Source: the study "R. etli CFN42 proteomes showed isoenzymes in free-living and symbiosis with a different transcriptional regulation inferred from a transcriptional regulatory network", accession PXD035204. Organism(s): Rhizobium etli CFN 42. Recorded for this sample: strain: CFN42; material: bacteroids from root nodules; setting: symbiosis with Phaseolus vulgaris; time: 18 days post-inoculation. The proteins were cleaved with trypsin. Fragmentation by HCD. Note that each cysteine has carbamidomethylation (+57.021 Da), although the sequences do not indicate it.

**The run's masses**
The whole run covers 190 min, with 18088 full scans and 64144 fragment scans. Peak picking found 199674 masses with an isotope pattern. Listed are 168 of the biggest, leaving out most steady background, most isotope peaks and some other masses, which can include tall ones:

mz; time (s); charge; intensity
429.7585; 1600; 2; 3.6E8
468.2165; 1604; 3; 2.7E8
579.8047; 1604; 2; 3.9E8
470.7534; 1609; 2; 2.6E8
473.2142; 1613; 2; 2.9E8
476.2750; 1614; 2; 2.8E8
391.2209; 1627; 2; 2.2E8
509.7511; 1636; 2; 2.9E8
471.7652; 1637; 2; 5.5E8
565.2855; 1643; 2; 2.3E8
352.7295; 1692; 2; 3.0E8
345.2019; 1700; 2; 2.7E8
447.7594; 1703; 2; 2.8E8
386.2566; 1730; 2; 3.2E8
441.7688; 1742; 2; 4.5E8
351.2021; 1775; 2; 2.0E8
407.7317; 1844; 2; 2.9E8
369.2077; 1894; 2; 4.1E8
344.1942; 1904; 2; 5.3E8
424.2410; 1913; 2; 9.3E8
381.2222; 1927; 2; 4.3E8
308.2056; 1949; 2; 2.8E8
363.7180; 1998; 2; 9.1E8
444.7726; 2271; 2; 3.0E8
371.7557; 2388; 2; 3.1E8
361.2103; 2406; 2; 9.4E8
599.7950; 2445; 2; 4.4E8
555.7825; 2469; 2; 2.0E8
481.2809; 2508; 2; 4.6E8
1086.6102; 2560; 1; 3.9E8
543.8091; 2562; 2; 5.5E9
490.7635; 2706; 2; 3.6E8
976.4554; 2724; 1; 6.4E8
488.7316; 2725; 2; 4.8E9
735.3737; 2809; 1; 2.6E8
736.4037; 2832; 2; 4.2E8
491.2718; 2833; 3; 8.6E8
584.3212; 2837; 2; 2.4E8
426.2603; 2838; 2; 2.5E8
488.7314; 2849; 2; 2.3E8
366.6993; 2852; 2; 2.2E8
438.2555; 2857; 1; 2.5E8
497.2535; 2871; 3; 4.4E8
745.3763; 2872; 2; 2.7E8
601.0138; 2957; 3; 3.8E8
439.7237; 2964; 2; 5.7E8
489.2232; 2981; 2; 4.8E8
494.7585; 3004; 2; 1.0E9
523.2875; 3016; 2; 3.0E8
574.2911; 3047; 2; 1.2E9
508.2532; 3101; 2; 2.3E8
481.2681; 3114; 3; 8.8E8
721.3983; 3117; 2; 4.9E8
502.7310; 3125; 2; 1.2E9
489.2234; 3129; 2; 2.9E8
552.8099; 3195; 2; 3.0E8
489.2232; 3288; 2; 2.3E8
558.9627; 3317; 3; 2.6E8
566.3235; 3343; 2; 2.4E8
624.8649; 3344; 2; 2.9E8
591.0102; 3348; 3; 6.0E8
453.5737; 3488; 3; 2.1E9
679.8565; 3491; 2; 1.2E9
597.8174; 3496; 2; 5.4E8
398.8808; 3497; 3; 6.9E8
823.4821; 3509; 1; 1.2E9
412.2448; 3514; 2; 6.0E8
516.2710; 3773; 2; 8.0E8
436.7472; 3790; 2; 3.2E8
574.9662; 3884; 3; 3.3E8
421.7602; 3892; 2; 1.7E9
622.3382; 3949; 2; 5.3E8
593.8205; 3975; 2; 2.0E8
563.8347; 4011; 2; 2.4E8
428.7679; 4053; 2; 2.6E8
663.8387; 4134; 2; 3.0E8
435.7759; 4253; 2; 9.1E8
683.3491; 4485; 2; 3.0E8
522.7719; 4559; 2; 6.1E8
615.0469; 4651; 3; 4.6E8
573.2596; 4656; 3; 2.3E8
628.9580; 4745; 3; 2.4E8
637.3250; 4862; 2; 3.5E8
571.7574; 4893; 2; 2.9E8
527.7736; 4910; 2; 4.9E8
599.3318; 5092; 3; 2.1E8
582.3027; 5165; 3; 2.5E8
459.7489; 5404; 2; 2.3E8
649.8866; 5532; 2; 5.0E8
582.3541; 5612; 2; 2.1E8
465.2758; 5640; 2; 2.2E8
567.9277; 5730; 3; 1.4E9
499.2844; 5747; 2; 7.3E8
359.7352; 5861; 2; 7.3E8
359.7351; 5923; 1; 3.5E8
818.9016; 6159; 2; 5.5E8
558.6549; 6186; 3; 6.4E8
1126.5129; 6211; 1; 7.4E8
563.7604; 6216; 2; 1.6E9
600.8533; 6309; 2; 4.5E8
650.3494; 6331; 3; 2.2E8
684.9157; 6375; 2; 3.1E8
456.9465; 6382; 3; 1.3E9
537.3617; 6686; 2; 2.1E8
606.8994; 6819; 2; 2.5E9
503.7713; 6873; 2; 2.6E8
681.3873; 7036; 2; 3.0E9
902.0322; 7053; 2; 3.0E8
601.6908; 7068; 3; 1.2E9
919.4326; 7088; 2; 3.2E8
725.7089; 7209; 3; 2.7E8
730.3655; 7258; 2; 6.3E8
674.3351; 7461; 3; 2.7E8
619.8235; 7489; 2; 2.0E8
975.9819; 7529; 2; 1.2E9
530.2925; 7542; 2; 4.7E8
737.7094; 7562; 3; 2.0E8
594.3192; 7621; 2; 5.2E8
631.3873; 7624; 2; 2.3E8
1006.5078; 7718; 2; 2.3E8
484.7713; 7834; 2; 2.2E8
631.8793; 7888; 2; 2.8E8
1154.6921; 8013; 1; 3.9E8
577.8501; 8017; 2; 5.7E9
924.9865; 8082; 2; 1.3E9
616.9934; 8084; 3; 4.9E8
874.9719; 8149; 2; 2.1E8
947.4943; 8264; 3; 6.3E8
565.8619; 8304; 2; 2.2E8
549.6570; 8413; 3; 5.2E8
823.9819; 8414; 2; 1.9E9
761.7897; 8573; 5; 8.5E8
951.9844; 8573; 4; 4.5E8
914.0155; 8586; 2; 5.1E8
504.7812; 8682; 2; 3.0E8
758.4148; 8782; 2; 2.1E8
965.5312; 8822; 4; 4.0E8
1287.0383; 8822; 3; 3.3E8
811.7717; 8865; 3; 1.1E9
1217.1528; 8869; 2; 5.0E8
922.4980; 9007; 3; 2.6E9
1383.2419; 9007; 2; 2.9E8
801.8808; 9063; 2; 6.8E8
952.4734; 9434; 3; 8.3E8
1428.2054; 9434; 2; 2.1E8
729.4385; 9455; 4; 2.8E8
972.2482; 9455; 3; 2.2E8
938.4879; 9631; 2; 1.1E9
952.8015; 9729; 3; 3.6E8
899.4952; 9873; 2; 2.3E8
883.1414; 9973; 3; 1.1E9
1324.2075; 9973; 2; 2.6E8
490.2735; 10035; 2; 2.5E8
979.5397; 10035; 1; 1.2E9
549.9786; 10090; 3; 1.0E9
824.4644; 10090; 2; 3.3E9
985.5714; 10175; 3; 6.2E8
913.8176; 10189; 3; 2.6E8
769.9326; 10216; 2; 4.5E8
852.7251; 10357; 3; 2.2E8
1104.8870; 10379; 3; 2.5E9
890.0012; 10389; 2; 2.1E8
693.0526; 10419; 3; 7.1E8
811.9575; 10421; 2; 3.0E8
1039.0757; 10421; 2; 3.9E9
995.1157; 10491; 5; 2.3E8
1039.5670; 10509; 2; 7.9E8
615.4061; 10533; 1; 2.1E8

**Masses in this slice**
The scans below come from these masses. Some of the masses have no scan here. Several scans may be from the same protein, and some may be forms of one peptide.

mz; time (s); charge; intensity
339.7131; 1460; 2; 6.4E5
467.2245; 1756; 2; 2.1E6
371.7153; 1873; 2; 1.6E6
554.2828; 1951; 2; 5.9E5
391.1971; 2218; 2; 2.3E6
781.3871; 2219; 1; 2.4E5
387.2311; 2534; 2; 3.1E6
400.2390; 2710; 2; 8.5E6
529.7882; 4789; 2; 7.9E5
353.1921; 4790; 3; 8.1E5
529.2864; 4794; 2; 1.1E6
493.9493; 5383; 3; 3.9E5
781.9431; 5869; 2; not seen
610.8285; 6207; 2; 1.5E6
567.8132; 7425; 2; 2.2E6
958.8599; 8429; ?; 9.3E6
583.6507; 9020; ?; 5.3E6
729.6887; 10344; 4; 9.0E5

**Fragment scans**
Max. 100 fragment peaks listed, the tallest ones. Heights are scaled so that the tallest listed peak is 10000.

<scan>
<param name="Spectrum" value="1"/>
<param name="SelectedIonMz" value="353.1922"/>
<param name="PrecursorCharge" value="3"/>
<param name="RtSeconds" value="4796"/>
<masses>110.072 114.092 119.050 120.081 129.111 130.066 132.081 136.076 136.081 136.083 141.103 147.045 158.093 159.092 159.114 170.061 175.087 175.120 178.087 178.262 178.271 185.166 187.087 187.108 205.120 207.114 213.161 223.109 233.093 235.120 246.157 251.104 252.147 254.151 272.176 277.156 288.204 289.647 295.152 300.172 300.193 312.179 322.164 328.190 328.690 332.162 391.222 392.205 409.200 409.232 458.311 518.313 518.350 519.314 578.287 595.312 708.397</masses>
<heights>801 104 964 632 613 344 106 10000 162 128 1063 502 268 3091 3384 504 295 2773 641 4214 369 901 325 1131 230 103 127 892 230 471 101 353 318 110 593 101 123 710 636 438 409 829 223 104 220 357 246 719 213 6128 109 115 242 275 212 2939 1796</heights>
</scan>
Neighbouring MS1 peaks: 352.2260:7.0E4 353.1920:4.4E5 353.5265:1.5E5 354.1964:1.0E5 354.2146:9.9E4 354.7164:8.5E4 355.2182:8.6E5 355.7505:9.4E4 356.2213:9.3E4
Fragment matches: y1 at 175.120, y2 at 312.179, y3 at 409.232, y3^2 at 205.120, y4 at 595.312, y5 at 708.397, b2 at 251.104, y1-NH3 at 158.093, y2-NH3 at 295.152, y3-H2O at 391.222, y3-NH3 at 392.205, y4-NH3 at 578.287, y4-NH3^2 at 289.647, b2-H2O at 233.093, b3-H2O at 332.162, a2 at 223.109, internal-SV-CO at 159.114, internal-VI-CO at 185.166, internal-SV at 187.108, internal-VI at 213.161, internal-PH at 235.120, internal-IW-CO at 272.176, internal-IW at 300.172, internal-SVI at 300.193, Imm-H at 110.072, Imm-Y at 136.076, Imm-W at 159.092
Assignment: YSVIWPHR
Confidence in the match: almost certain, 99%
Runners-up: none

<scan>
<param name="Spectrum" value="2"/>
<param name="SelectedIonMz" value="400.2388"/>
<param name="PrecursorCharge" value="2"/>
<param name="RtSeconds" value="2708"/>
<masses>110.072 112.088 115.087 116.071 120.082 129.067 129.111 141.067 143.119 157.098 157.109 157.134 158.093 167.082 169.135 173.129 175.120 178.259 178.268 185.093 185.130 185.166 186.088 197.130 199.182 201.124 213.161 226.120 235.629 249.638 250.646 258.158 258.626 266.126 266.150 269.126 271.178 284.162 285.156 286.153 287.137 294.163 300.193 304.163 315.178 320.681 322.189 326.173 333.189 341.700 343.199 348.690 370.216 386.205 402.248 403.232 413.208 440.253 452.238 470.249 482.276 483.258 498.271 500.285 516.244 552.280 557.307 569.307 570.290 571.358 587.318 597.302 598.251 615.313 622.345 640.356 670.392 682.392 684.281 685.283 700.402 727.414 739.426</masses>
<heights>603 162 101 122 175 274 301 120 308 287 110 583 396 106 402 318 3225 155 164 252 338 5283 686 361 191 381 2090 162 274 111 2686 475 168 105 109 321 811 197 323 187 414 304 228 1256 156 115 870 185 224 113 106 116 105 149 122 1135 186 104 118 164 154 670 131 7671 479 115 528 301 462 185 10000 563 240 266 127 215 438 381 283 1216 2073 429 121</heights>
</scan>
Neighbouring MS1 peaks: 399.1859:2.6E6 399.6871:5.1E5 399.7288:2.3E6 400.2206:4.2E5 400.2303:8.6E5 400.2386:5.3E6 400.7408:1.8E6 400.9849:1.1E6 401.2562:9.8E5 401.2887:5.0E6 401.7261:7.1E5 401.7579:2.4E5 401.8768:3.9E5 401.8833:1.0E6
Fragment matches: y1 at 175.120, y2 at 304.163, y3 at 403.232, y4 at 500.285, y4^2 at 250.646, y5 at 587.318, y5^2 at 294.163, y6 at 700.402, b2 at 213.161, b3 at 300.193, y1-H2O at 157.109, y1-NH3 at 158.093, y2-H2O at 286.153, y2-NH3 at 287.137, y3-NH3 at 386.205, y4-H2O at 482.276, y4-NH3 at 483.258, y5-H2O at 569.307, y5-NH3 at 570.290, y5-H2O^2 at 285.156, y6-H2O at 682.392, y6-H2O^2 at 341.700, a2 at 185.166, internal-SP-CO at 157.098, internal-SP-H2O at 167.082, internal-PV-CO at 169.135, internal-LS-CO at 173.129, internal-SP at 185.093, internal-PV at 197.130, internal-LS at 201.124, internal-SPV-H2O at 266.150, internal-SPV at 284.162, internal-PVE at 326.173, internal-SPVE at 413.208, Imm-R-NH3 at 112.088
Assignment: VLSPVER
Confidence in the match: almost certain, 99%
Runners-up: none

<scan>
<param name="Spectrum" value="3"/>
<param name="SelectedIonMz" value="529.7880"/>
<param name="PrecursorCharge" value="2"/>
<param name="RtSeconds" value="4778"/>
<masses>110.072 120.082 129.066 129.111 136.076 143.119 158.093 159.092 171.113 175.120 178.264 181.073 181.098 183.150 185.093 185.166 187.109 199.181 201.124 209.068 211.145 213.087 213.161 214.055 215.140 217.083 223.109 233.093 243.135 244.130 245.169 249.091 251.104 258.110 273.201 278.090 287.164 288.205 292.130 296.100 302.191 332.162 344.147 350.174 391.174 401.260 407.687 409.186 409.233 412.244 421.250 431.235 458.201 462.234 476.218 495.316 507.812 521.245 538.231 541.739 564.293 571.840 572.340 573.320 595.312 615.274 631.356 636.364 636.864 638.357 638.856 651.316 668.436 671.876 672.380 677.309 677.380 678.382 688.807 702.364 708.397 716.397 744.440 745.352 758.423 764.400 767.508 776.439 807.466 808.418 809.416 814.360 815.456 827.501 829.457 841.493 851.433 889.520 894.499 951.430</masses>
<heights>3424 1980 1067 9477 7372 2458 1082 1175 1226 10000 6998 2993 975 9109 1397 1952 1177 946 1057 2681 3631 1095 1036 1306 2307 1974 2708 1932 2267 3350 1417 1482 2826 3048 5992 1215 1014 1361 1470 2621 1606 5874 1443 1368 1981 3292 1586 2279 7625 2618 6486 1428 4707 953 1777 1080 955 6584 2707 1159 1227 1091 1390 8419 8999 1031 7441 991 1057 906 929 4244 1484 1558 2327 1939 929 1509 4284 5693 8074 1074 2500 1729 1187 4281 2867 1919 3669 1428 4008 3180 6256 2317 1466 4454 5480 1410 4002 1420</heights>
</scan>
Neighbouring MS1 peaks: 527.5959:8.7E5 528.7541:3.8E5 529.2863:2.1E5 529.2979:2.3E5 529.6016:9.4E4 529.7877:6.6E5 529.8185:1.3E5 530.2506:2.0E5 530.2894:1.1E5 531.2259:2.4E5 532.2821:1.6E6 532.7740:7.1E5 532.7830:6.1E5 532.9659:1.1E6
Fragment matches: y1 at 175.120, y3 at 409.233, y4 at 595.312, y5 at 708.397, y6 at 807.466, y7 at 894.499, b2 at 251.104, b3 at 350.174, y1-NH3 at 158.093, b2-H2O at 233.093, b3-H2O at 332.162, a2 at 223.109, Imm-H at 110.072, Imm-Y at 136.076, Imm-W at 159.092
Assignment: YSVIWPHR as its M+1 isotope
Confidence in the match: almost certain, 99%
Runners-up: none

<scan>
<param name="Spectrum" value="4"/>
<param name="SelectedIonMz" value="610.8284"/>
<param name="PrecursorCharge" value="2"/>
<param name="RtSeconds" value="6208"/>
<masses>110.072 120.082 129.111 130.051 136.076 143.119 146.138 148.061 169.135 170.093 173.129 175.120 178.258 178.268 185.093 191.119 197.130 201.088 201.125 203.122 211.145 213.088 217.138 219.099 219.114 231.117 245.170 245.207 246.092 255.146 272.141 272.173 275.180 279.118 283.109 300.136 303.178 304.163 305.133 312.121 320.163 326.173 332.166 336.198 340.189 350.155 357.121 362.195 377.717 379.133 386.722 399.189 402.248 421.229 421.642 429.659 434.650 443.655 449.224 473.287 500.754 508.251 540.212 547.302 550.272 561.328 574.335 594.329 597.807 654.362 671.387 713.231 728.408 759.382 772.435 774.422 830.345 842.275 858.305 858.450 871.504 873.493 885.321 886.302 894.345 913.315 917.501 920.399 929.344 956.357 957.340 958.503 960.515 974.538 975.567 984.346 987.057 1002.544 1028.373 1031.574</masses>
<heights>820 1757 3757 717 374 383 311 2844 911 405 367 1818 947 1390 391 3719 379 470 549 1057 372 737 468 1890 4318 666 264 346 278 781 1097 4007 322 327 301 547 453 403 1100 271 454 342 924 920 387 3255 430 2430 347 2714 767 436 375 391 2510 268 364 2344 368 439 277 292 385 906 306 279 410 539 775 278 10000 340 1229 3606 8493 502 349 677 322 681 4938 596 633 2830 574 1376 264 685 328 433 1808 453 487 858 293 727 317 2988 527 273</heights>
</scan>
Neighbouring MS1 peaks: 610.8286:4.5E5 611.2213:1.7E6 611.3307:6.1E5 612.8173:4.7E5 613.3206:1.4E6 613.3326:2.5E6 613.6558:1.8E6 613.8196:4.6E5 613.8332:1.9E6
Fragment matches: y1 at 175.120, y4 at 402.248, y5 at 473.287, y6 at 574.335, y7 at 671.387, y7^2 at 336.198, y8 at 772.435, y8^2 at 386.722, y9 at 871.504, y10 at 1002.544, b2 at 219.114, b3 at 350.155, b4 at 449.224, b5 at 550.272, y7-NH3 at 654.362, y8-H2O^2 at 377.717, a2 at 191.119, a4 at 421.229, internal-MVT at 332.166, Imm-F at 120.082
Assignment: AFMVTPTAGGIR
Confidence in the match: almost certain, 99%
Runners-up: none

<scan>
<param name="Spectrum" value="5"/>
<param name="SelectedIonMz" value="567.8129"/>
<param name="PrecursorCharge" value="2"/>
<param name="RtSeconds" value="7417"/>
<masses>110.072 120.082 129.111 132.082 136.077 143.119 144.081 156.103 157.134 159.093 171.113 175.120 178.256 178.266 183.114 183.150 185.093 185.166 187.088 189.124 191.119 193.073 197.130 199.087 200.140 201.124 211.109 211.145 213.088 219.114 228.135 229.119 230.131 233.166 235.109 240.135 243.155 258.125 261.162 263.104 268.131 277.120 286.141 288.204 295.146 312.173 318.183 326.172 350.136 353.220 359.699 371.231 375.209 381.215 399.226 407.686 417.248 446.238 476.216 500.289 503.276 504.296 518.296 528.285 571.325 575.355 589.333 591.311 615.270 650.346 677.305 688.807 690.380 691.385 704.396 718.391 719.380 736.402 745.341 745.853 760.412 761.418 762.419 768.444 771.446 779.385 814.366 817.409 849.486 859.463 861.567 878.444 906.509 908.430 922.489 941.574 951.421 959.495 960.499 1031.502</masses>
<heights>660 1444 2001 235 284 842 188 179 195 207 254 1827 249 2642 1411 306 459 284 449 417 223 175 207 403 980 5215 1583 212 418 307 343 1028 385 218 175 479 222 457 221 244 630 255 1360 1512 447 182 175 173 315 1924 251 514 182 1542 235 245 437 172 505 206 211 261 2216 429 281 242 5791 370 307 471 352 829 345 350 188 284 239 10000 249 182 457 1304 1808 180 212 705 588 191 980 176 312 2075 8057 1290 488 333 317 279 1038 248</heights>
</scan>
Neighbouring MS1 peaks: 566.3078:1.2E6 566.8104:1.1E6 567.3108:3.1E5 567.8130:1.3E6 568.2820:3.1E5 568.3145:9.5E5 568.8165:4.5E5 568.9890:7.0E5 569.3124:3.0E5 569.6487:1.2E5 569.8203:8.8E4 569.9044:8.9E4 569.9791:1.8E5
Fragment matches: y1 at 175.120, y2 at 288.204, y3 at 417.248, y4 at 518.296, y5 at 589.333, y6 at 736.402, y7 at 849.486, y8 at 906.509, b2 at 229.119, b3 at 286.141, b4 at 399.226, y4-H2O at 500.289, y5-H2O at 571.325, y6-NH3 at 719.380, y6-H2O^2 at 359.699, b2-H2O at 211.109, b3-H2O at 268.131, b4-H2O at 381.215, b5-H2O at 528.285, a2 at 201.124, a4 at 371.231, internal-GL-CO at 143.119, internal-GL at 171.113, internal-FA-CO at 191.119, internal-FA at 219.114, internal-LF-CO at 233.166, internal-LF at 261.162, internal-GLF at 318.183, Imm-F at 120.082
Assignment: EVGLFATELR
Confidence in the match: almost certain, 99%
Runners-up: none

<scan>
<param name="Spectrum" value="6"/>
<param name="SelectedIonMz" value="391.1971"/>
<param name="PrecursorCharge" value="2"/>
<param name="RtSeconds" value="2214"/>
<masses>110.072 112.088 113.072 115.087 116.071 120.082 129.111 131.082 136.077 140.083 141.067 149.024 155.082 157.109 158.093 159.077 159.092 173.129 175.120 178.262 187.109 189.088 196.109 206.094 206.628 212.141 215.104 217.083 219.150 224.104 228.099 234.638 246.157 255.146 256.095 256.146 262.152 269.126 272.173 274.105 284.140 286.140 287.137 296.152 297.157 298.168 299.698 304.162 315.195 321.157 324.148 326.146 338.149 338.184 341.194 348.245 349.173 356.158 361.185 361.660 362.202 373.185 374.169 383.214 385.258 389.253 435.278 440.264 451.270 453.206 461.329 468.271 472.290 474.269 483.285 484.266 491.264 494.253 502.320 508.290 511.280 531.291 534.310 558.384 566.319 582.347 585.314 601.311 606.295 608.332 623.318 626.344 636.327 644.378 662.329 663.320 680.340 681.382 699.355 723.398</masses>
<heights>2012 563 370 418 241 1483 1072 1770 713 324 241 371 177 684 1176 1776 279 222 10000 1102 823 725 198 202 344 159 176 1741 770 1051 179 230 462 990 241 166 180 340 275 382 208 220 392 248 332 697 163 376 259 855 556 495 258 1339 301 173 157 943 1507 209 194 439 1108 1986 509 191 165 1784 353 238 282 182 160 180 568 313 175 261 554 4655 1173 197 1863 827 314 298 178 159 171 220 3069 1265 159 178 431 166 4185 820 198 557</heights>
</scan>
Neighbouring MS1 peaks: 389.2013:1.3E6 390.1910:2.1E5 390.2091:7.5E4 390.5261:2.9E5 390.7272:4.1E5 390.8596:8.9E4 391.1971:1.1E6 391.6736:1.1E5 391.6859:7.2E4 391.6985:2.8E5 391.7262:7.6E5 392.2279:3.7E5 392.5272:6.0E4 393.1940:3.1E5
Fragment matches: y1 at 175.120, y2 at 338.184, y3 at 451.270, y4 at 508.290, y5 at 623.318, y6 at 680.340, b2 at 159.077, b3 at 274.105, y1-H2O at 157.109, y1-NH3 at 158.093, y2-NH3 at 321.157, y4-NH3 at 491.264, y5-NH3 at 606.295, y6-H2O at 662.329, y6-NH3 at 663.320, b2-H2O at 141.067, b3-H2O at 256.095, a2 at 131.082, internal-DGL at 286.140, Imm-R-NH3 at 112.088, Imm-Y at 136.077
Assignment: TGDGLYR
Confidence in the match: almost certain, 99%
Runners-up: none

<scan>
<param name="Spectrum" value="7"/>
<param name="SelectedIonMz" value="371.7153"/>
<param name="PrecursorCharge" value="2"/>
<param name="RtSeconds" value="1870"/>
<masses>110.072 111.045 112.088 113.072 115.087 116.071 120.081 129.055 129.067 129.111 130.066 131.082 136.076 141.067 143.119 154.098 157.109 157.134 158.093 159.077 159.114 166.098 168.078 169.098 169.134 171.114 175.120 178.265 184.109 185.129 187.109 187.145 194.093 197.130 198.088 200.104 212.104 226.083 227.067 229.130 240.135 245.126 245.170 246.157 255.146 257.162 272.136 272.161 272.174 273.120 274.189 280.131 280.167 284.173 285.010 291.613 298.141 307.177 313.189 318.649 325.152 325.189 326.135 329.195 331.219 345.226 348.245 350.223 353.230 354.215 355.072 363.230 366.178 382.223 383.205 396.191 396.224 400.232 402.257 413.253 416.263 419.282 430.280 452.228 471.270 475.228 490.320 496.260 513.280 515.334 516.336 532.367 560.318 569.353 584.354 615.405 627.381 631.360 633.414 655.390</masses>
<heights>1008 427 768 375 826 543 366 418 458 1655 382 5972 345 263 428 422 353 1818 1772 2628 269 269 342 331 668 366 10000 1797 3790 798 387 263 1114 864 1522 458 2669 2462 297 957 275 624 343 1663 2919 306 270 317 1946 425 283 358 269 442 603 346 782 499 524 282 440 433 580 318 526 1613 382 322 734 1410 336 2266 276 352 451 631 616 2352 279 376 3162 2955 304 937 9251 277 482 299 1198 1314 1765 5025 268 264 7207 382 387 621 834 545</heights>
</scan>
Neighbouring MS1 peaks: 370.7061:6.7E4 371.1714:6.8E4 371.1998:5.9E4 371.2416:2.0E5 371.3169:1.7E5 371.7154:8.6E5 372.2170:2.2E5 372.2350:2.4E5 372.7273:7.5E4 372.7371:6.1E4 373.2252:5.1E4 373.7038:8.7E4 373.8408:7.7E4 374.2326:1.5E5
Fragment matches: y1 at 175.120, y2 at 272.174, y3 at 400.232, y4 at 471.270, y5 at 584.354, y6 at 655.390, b2 at 159.077, b3 at 272.161, y1-H2O at 157.109, y1-NH3 at 158.093, y2-NH3 at 255.146, y3-H2O at 382.223, y3-NH3 at 383.205, b2-H2O at 141.067, b4-H2O at 325.189, a2 at 131.082, internal-LAQ at 313.189, Imm-R-NH3 at 112.088
Assignment: SALAQPR
Confidence in the match: almost certain, 99%
Runners-up: none

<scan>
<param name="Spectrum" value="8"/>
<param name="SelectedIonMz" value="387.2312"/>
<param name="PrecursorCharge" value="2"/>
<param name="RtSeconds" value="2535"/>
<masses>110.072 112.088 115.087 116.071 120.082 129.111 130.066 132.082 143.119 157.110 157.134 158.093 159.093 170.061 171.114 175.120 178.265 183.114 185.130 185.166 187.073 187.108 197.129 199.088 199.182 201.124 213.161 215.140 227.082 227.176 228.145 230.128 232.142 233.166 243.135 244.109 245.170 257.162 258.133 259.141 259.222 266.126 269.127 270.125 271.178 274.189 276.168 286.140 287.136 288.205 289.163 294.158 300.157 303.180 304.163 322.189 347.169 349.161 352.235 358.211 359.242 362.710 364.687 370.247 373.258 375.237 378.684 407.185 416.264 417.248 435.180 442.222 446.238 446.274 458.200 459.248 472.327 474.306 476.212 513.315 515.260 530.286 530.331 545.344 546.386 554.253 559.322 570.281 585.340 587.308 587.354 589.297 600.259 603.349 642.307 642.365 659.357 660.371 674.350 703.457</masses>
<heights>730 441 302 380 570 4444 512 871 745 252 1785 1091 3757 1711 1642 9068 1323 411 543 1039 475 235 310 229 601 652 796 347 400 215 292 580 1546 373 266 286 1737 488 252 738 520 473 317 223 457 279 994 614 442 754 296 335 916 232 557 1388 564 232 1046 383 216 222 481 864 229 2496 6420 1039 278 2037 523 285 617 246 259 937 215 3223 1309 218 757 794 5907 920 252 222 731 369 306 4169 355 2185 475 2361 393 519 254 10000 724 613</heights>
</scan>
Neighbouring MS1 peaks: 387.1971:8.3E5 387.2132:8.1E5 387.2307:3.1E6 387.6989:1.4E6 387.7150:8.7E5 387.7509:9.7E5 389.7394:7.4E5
Fragment matches: y1 at 175.120, y2 at 276.168, y3 at 375.237, y4 at 474.306, y5 at 603.349, y6 at 660.371, b2 at 171.114, b3 at 300.157, y1-H2O at 157.110, y1-NH3 at 158.093, y2-NH3 at 259.141, y3-NH3 at 358.211, y5-H2O at 585.340, y6-H2O at 642.365, a2 at 143.119, internal-GEV at 286.140, Imm-R-NH3 at 112.088
Assignment: LGEVVTR
Confidence in the match: highly likely, 95%
Runners-up: none

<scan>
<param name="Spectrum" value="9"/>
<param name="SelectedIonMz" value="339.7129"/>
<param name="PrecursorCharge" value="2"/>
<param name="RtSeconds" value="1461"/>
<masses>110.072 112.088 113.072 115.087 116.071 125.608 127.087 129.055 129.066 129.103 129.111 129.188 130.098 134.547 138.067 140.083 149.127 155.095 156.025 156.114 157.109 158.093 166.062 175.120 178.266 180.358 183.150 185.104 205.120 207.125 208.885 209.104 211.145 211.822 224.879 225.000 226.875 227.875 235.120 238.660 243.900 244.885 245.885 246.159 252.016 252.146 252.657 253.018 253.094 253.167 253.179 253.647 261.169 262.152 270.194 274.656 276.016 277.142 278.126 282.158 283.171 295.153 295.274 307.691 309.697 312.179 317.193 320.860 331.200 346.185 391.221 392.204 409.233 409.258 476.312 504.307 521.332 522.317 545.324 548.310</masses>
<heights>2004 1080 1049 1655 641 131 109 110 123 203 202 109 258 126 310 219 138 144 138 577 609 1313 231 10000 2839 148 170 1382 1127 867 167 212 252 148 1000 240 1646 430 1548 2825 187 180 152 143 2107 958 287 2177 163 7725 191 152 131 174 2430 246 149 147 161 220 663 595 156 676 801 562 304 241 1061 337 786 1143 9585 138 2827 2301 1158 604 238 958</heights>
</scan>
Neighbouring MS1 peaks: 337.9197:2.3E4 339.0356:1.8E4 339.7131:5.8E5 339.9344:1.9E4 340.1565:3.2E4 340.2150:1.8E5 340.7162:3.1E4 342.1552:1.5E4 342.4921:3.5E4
Fragment matches: nothing assigned
Assignment: unidentified

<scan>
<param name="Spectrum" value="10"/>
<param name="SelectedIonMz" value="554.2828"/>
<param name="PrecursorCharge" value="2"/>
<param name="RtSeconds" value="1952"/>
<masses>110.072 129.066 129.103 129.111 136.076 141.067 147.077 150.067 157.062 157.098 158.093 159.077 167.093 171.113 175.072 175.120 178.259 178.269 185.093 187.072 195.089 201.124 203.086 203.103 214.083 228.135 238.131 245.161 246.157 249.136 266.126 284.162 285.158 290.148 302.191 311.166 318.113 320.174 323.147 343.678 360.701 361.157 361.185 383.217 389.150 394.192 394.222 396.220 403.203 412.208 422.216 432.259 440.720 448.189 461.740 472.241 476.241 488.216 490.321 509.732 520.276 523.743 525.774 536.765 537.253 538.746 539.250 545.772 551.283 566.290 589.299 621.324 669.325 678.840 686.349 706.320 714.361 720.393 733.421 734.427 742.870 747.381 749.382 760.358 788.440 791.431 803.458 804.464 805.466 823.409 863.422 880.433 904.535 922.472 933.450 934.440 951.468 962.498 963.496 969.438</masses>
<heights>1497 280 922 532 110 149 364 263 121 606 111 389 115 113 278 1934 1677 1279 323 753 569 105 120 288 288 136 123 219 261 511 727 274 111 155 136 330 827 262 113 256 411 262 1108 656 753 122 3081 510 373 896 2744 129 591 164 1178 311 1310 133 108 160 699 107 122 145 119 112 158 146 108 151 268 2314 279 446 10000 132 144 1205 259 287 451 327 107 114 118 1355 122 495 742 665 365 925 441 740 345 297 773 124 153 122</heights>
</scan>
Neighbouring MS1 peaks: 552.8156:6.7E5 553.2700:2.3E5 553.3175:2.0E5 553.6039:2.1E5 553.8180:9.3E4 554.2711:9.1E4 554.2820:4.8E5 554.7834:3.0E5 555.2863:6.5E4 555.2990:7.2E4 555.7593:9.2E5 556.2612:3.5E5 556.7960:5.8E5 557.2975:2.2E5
Fragment matches: y1 at 175.120, y2 at 290.148, y3 at 361.185, y5 at 589.299, y6 at 686.349, y6^2 at 343.678, y7 at 823.409, y7^2 at 412.208, y8 at 880.433, y8^2 at 440.720, y9 at 951.468, y9^2 at 476.241, y10^2 at 525.774, b2 at 157.098, b3 at 228.135, b4 at 285.158, b5 at 422.216, b8 at 747.381, b10 at 933.450, y1-NH3 at 158.093, y6-NH3 at 669.325, y7-H2O^2 at 403.203, y9-NH3 at 934.440, a2 at 129.103, a5 at 394.222, precursor-NH3^2 at 545.772, internal-AG at 129.066, internal-DA-CO at 159.077, internal-GH-CO at 167.093, internal-VA at 171.113, internal-DA at 187.072, internal-GH at 195.089, internal-AGH at 266.126, Imm-H at 110.072
Assignment: GVAGHPIDADR
Confidence in the match: almost certain, 99%
Runners-up: none

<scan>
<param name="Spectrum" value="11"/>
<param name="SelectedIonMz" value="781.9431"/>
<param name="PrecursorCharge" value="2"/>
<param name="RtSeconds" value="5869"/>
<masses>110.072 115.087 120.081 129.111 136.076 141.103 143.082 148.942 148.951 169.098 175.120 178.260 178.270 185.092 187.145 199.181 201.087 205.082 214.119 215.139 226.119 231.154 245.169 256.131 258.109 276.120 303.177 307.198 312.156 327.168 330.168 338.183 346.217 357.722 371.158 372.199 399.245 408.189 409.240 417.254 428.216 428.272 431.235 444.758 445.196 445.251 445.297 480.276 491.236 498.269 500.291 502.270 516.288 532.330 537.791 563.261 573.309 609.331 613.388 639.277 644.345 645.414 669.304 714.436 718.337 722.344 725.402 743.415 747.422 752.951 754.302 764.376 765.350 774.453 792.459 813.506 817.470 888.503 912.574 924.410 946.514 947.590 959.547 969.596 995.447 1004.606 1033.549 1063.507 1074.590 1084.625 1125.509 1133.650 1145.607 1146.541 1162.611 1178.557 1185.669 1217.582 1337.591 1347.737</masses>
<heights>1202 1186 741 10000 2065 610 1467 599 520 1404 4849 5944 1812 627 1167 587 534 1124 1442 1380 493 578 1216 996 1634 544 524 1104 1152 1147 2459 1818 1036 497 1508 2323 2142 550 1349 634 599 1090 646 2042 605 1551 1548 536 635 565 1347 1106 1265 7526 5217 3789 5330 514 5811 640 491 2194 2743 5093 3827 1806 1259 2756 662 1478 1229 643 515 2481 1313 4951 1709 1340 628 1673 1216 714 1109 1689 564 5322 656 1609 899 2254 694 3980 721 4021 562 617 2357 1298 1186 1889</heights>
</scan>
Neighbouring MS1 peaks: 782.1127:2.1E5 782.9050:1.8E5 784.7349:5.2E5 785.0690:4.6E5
Fragment matches: nothing assigned
Assignment: no confident match

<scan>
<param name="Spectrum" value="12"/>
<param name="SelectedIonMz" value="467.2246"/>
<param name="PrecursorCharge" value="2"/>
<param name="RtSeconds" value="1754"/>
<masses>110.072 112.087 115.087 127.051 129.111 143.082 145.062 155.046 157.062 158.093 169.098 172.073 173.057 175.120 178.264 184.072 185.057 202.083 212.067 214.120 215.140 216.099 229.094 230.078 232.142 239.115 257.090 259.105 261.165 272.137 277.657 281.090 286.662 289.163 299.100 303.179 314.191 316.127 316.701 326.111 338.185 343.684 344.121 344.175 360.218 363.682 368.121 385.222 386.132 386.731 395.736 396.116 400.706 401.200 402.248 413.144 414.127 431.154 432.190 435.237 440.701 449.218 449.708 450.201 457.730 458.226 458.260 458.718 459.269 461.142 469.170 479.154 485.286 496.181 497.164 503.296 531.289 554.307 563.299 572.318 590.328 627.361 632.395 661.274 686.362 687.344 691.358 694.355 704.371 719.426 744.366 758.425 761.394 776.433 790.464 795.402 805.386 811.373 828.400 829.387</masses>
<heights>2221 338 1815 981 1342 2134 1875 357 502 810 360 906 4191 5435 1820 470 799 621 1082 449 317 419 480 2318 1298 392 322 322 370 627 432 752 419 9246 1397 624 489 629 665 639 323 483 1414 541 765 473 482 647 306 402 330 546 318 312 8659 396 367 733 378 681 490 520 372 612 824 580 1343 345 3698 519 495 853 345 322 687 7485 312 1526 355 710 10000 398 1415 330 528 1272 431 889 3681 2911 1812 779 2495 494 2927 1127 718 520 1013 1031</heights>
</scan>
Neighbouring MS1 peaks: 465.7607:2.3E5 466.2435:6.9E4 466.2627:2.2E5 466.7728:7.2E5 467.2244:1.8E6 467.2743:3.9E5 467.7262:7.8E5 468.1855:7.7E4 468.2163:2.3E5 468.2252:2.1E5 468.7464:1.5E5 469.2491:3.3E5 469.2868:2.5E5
Fragment matches: y1 at 175.120, y2 at 232.142, y3 at 289.163, y4 at 402.248, y5 at 503.296, y6 at 590.328, y7 at 704.371, y8 at 761.394, b2 at 173.057, b3 at 230.078, b4 at 344.121, b5 at 431.154, y1-NH3 at 158.093, y3-NH3 at 272.137, y4-NH3 at 385.222, y5-H2O at 485.286, y6-H2O at 572.318, y6-H2O^2 at 286.662, y7-H2O at 686.362, y7-NH3 at 687.344, y7-H2O^2 at 343.684, y7-NH3^2 at 344.175, y8-NH3 at 744.366, y9-H2O^2 at 400.706, y9-NH3^2 at 401.200, b2-H2O at 155.046, b3-H2O at 212.067, b4-H2O at 326.111, b5-H2O at 413.144, b5-NH3 at 414.127, a2 at 145.062, a3 at 202.083, a4 at 316.127, internal-GN at 172.073, internal-TL at 215.140, internal-GGN at 229.094, internal-GNS at 259.105, Imm-R-NH3 at 112.087
Assignment: DGGNSTLGGR
Confidence in the match: almost certain, 99%
Runners-up: none

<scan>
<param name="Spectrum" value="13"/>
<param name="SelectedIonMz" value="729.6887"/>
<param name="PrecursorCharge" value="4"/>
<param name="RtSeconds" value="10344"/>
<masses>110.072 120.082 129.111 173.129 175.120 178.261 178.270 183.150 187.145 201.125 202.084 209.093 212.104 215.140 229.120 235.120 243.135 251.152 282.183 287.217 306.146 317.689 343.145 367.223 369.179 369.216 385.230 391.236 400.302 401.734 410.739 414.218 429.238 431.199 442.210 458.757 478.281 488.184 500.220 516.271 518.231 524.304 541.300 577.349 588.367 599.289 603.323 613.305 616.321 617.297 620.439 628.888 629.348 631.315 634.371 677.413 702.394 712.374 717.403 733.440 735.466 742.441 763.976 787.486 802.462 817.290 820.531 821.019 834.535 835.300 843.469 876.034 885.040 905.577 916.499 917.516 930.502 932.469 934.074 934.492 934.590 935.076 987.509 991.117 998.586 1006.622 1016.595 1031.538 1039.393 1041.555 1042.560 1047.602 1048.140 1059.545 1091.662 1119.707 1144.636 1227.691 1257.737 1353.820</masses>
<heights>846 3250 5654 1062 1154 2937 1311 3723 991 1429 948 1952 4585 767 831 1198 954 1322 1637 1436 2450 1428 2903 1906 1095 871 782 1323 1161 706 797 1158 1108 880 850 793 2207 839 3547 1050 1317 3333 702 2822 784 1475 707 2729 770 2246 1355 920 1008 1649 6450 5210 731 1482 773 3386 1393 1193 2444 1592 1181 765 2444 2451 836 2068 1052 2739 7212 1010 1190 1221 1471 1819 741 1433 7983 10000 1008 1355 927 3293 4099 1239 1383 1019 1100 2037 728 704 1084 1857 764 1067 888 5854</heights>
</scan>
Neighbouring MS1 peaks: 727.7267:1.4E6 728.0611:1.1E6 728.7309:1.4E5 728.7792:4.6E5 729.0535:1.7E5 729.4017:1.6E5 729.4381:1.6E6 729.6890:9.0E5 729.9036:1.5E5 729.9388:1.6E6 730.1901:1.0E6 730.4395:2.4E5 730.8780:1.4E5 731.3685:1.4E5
Fragment matches: nothing assigned
Assignment: unidentified

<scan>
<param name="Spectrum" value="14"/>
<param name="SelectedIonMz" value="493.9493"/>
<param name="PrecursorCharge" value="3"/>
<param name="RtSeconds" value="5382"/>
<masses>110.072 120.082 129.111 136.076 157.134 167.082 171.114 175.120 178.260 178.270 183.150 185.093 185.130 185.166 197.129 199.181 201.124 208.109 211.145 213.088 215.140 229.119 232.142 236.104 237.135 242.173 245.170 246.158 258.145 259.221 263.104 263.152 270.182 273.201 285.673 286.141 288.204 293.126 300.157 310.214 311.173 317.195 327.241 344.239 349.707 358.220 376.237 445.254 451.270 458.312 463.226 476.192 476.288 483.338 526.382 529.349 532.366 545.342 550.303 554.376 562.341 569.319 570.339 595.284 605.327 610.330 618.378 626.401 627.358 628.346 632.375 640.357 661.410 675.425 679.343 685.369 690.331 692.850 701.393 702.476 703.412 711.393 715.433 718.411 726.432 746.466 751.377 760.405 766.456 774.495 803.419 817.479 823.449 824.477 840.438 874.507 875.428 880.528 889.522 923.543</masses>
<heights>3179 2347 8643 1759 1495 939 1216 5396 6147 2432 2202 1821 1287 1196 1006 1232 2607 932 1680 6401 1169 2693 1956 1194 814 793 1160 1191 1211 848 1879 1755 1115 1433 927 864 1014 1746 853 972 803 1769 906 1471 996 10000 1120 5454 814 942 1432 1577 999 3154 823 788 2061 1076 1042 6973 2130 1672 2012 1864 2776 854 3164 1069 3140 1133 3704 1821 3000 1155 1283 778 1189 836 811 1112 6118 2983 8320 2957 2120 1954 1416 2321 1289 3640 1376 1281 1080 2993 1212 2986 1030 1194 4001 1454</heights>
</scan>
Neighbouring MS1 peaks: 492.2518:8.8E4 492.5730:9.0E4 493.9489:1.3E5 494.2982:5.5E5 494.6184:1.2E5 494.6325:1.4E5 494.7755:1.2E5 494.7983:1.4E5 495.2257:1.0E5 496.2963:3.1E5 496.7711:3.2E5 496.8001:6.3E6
Fragment matches: y1 at 175.120, y5 at 569.319, y6 at 640.357, y7 at 711.393, y8 at 824.477, y9 at 923.543, b2 at 229.119, b3 at 300.157, a2 at 201.124, Imm-H at 110.072
Assignment: VEAASVVLAAGVHTR
Confidence in the match: highly likely, 90%
Runners-up: none

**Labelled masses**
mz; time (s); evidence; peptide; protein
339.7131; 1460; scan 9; unassigned; -
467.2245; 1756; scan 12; DGGNSTLGGR; Small-conductance mechanosensitive channel (Q2KAD2)
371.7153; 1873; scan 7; SALAQPR; DNA ligase (ATP) (Q2KB17)
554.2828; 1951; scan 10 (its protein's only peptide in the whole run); GVAGHPIDADR; Sugar ABC transporter, substrate-binding protein (Q8KIM1) (rests on one peptide)
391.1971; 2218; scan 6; TGDGLYR; Small-conductance mechanosensitive channel (Q2KAD2)
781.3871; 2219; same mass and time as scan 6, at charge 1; TGDGLYR; Small-conductance mechanosensitive channel (Q2KAD2)
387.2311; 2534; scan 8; LGEVVTR; DNA ligase (ATP) (Q2KB17)
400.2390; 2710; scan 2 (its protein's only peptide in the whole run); VLSPVER; Hypothetical conserved protein (Q2JYC7) (rests on one peptide)
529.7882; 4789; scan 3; YSVIWPHR as its M+1 isotope; Probable D-amino acid dehydrogenase protein (Q2KD14)
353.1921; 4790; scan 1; YSVIWPHR; Probable D-amino acid dehydrogenase protein (Q2KD14)
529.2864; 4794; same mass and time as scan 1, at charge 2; YSVIWPHR; Probable D-amino acid dehydrogenase protein (Q2KD14)
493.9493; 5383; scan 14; VEAASVVLAAGVHTR; Probable D-amino acid dehydrogenase protein (Q2KD14)
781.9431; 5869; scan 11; unassigned; -
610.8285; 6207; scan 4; AFMVTPTAGGIR; Probable D-amino acid dehydrogenase protein (Q2KD14)
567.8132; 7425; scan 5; EVGLFATELR; Small-conductance mechanosensitive channel (Q2KAD2)
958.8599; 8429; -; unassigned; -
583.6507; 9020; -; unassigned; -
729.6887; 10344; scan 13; unassigned; -

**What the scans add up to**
- Scans 1, 3, 4 and 14: 3 peptides of Probable D-amino acid dehydrogenase protein (RHE_CH00451, Q2KD14). These scans cover residues 246-260 and 291-310 of its 416 residues.
- Scans 5, 6 and 12: 3 peptides of Small-conductance mechanosensitive channel (RHE_CH01401, Q2KAD2). These scans cover residues 147-163 and 272-281 of its 293 residues.
- Scans 7 and 8: 2 peptides of DNA ligase (ATP) (RHE_CH01164, Q2KB17). These scans cover residues 97-110 of its 541 residues.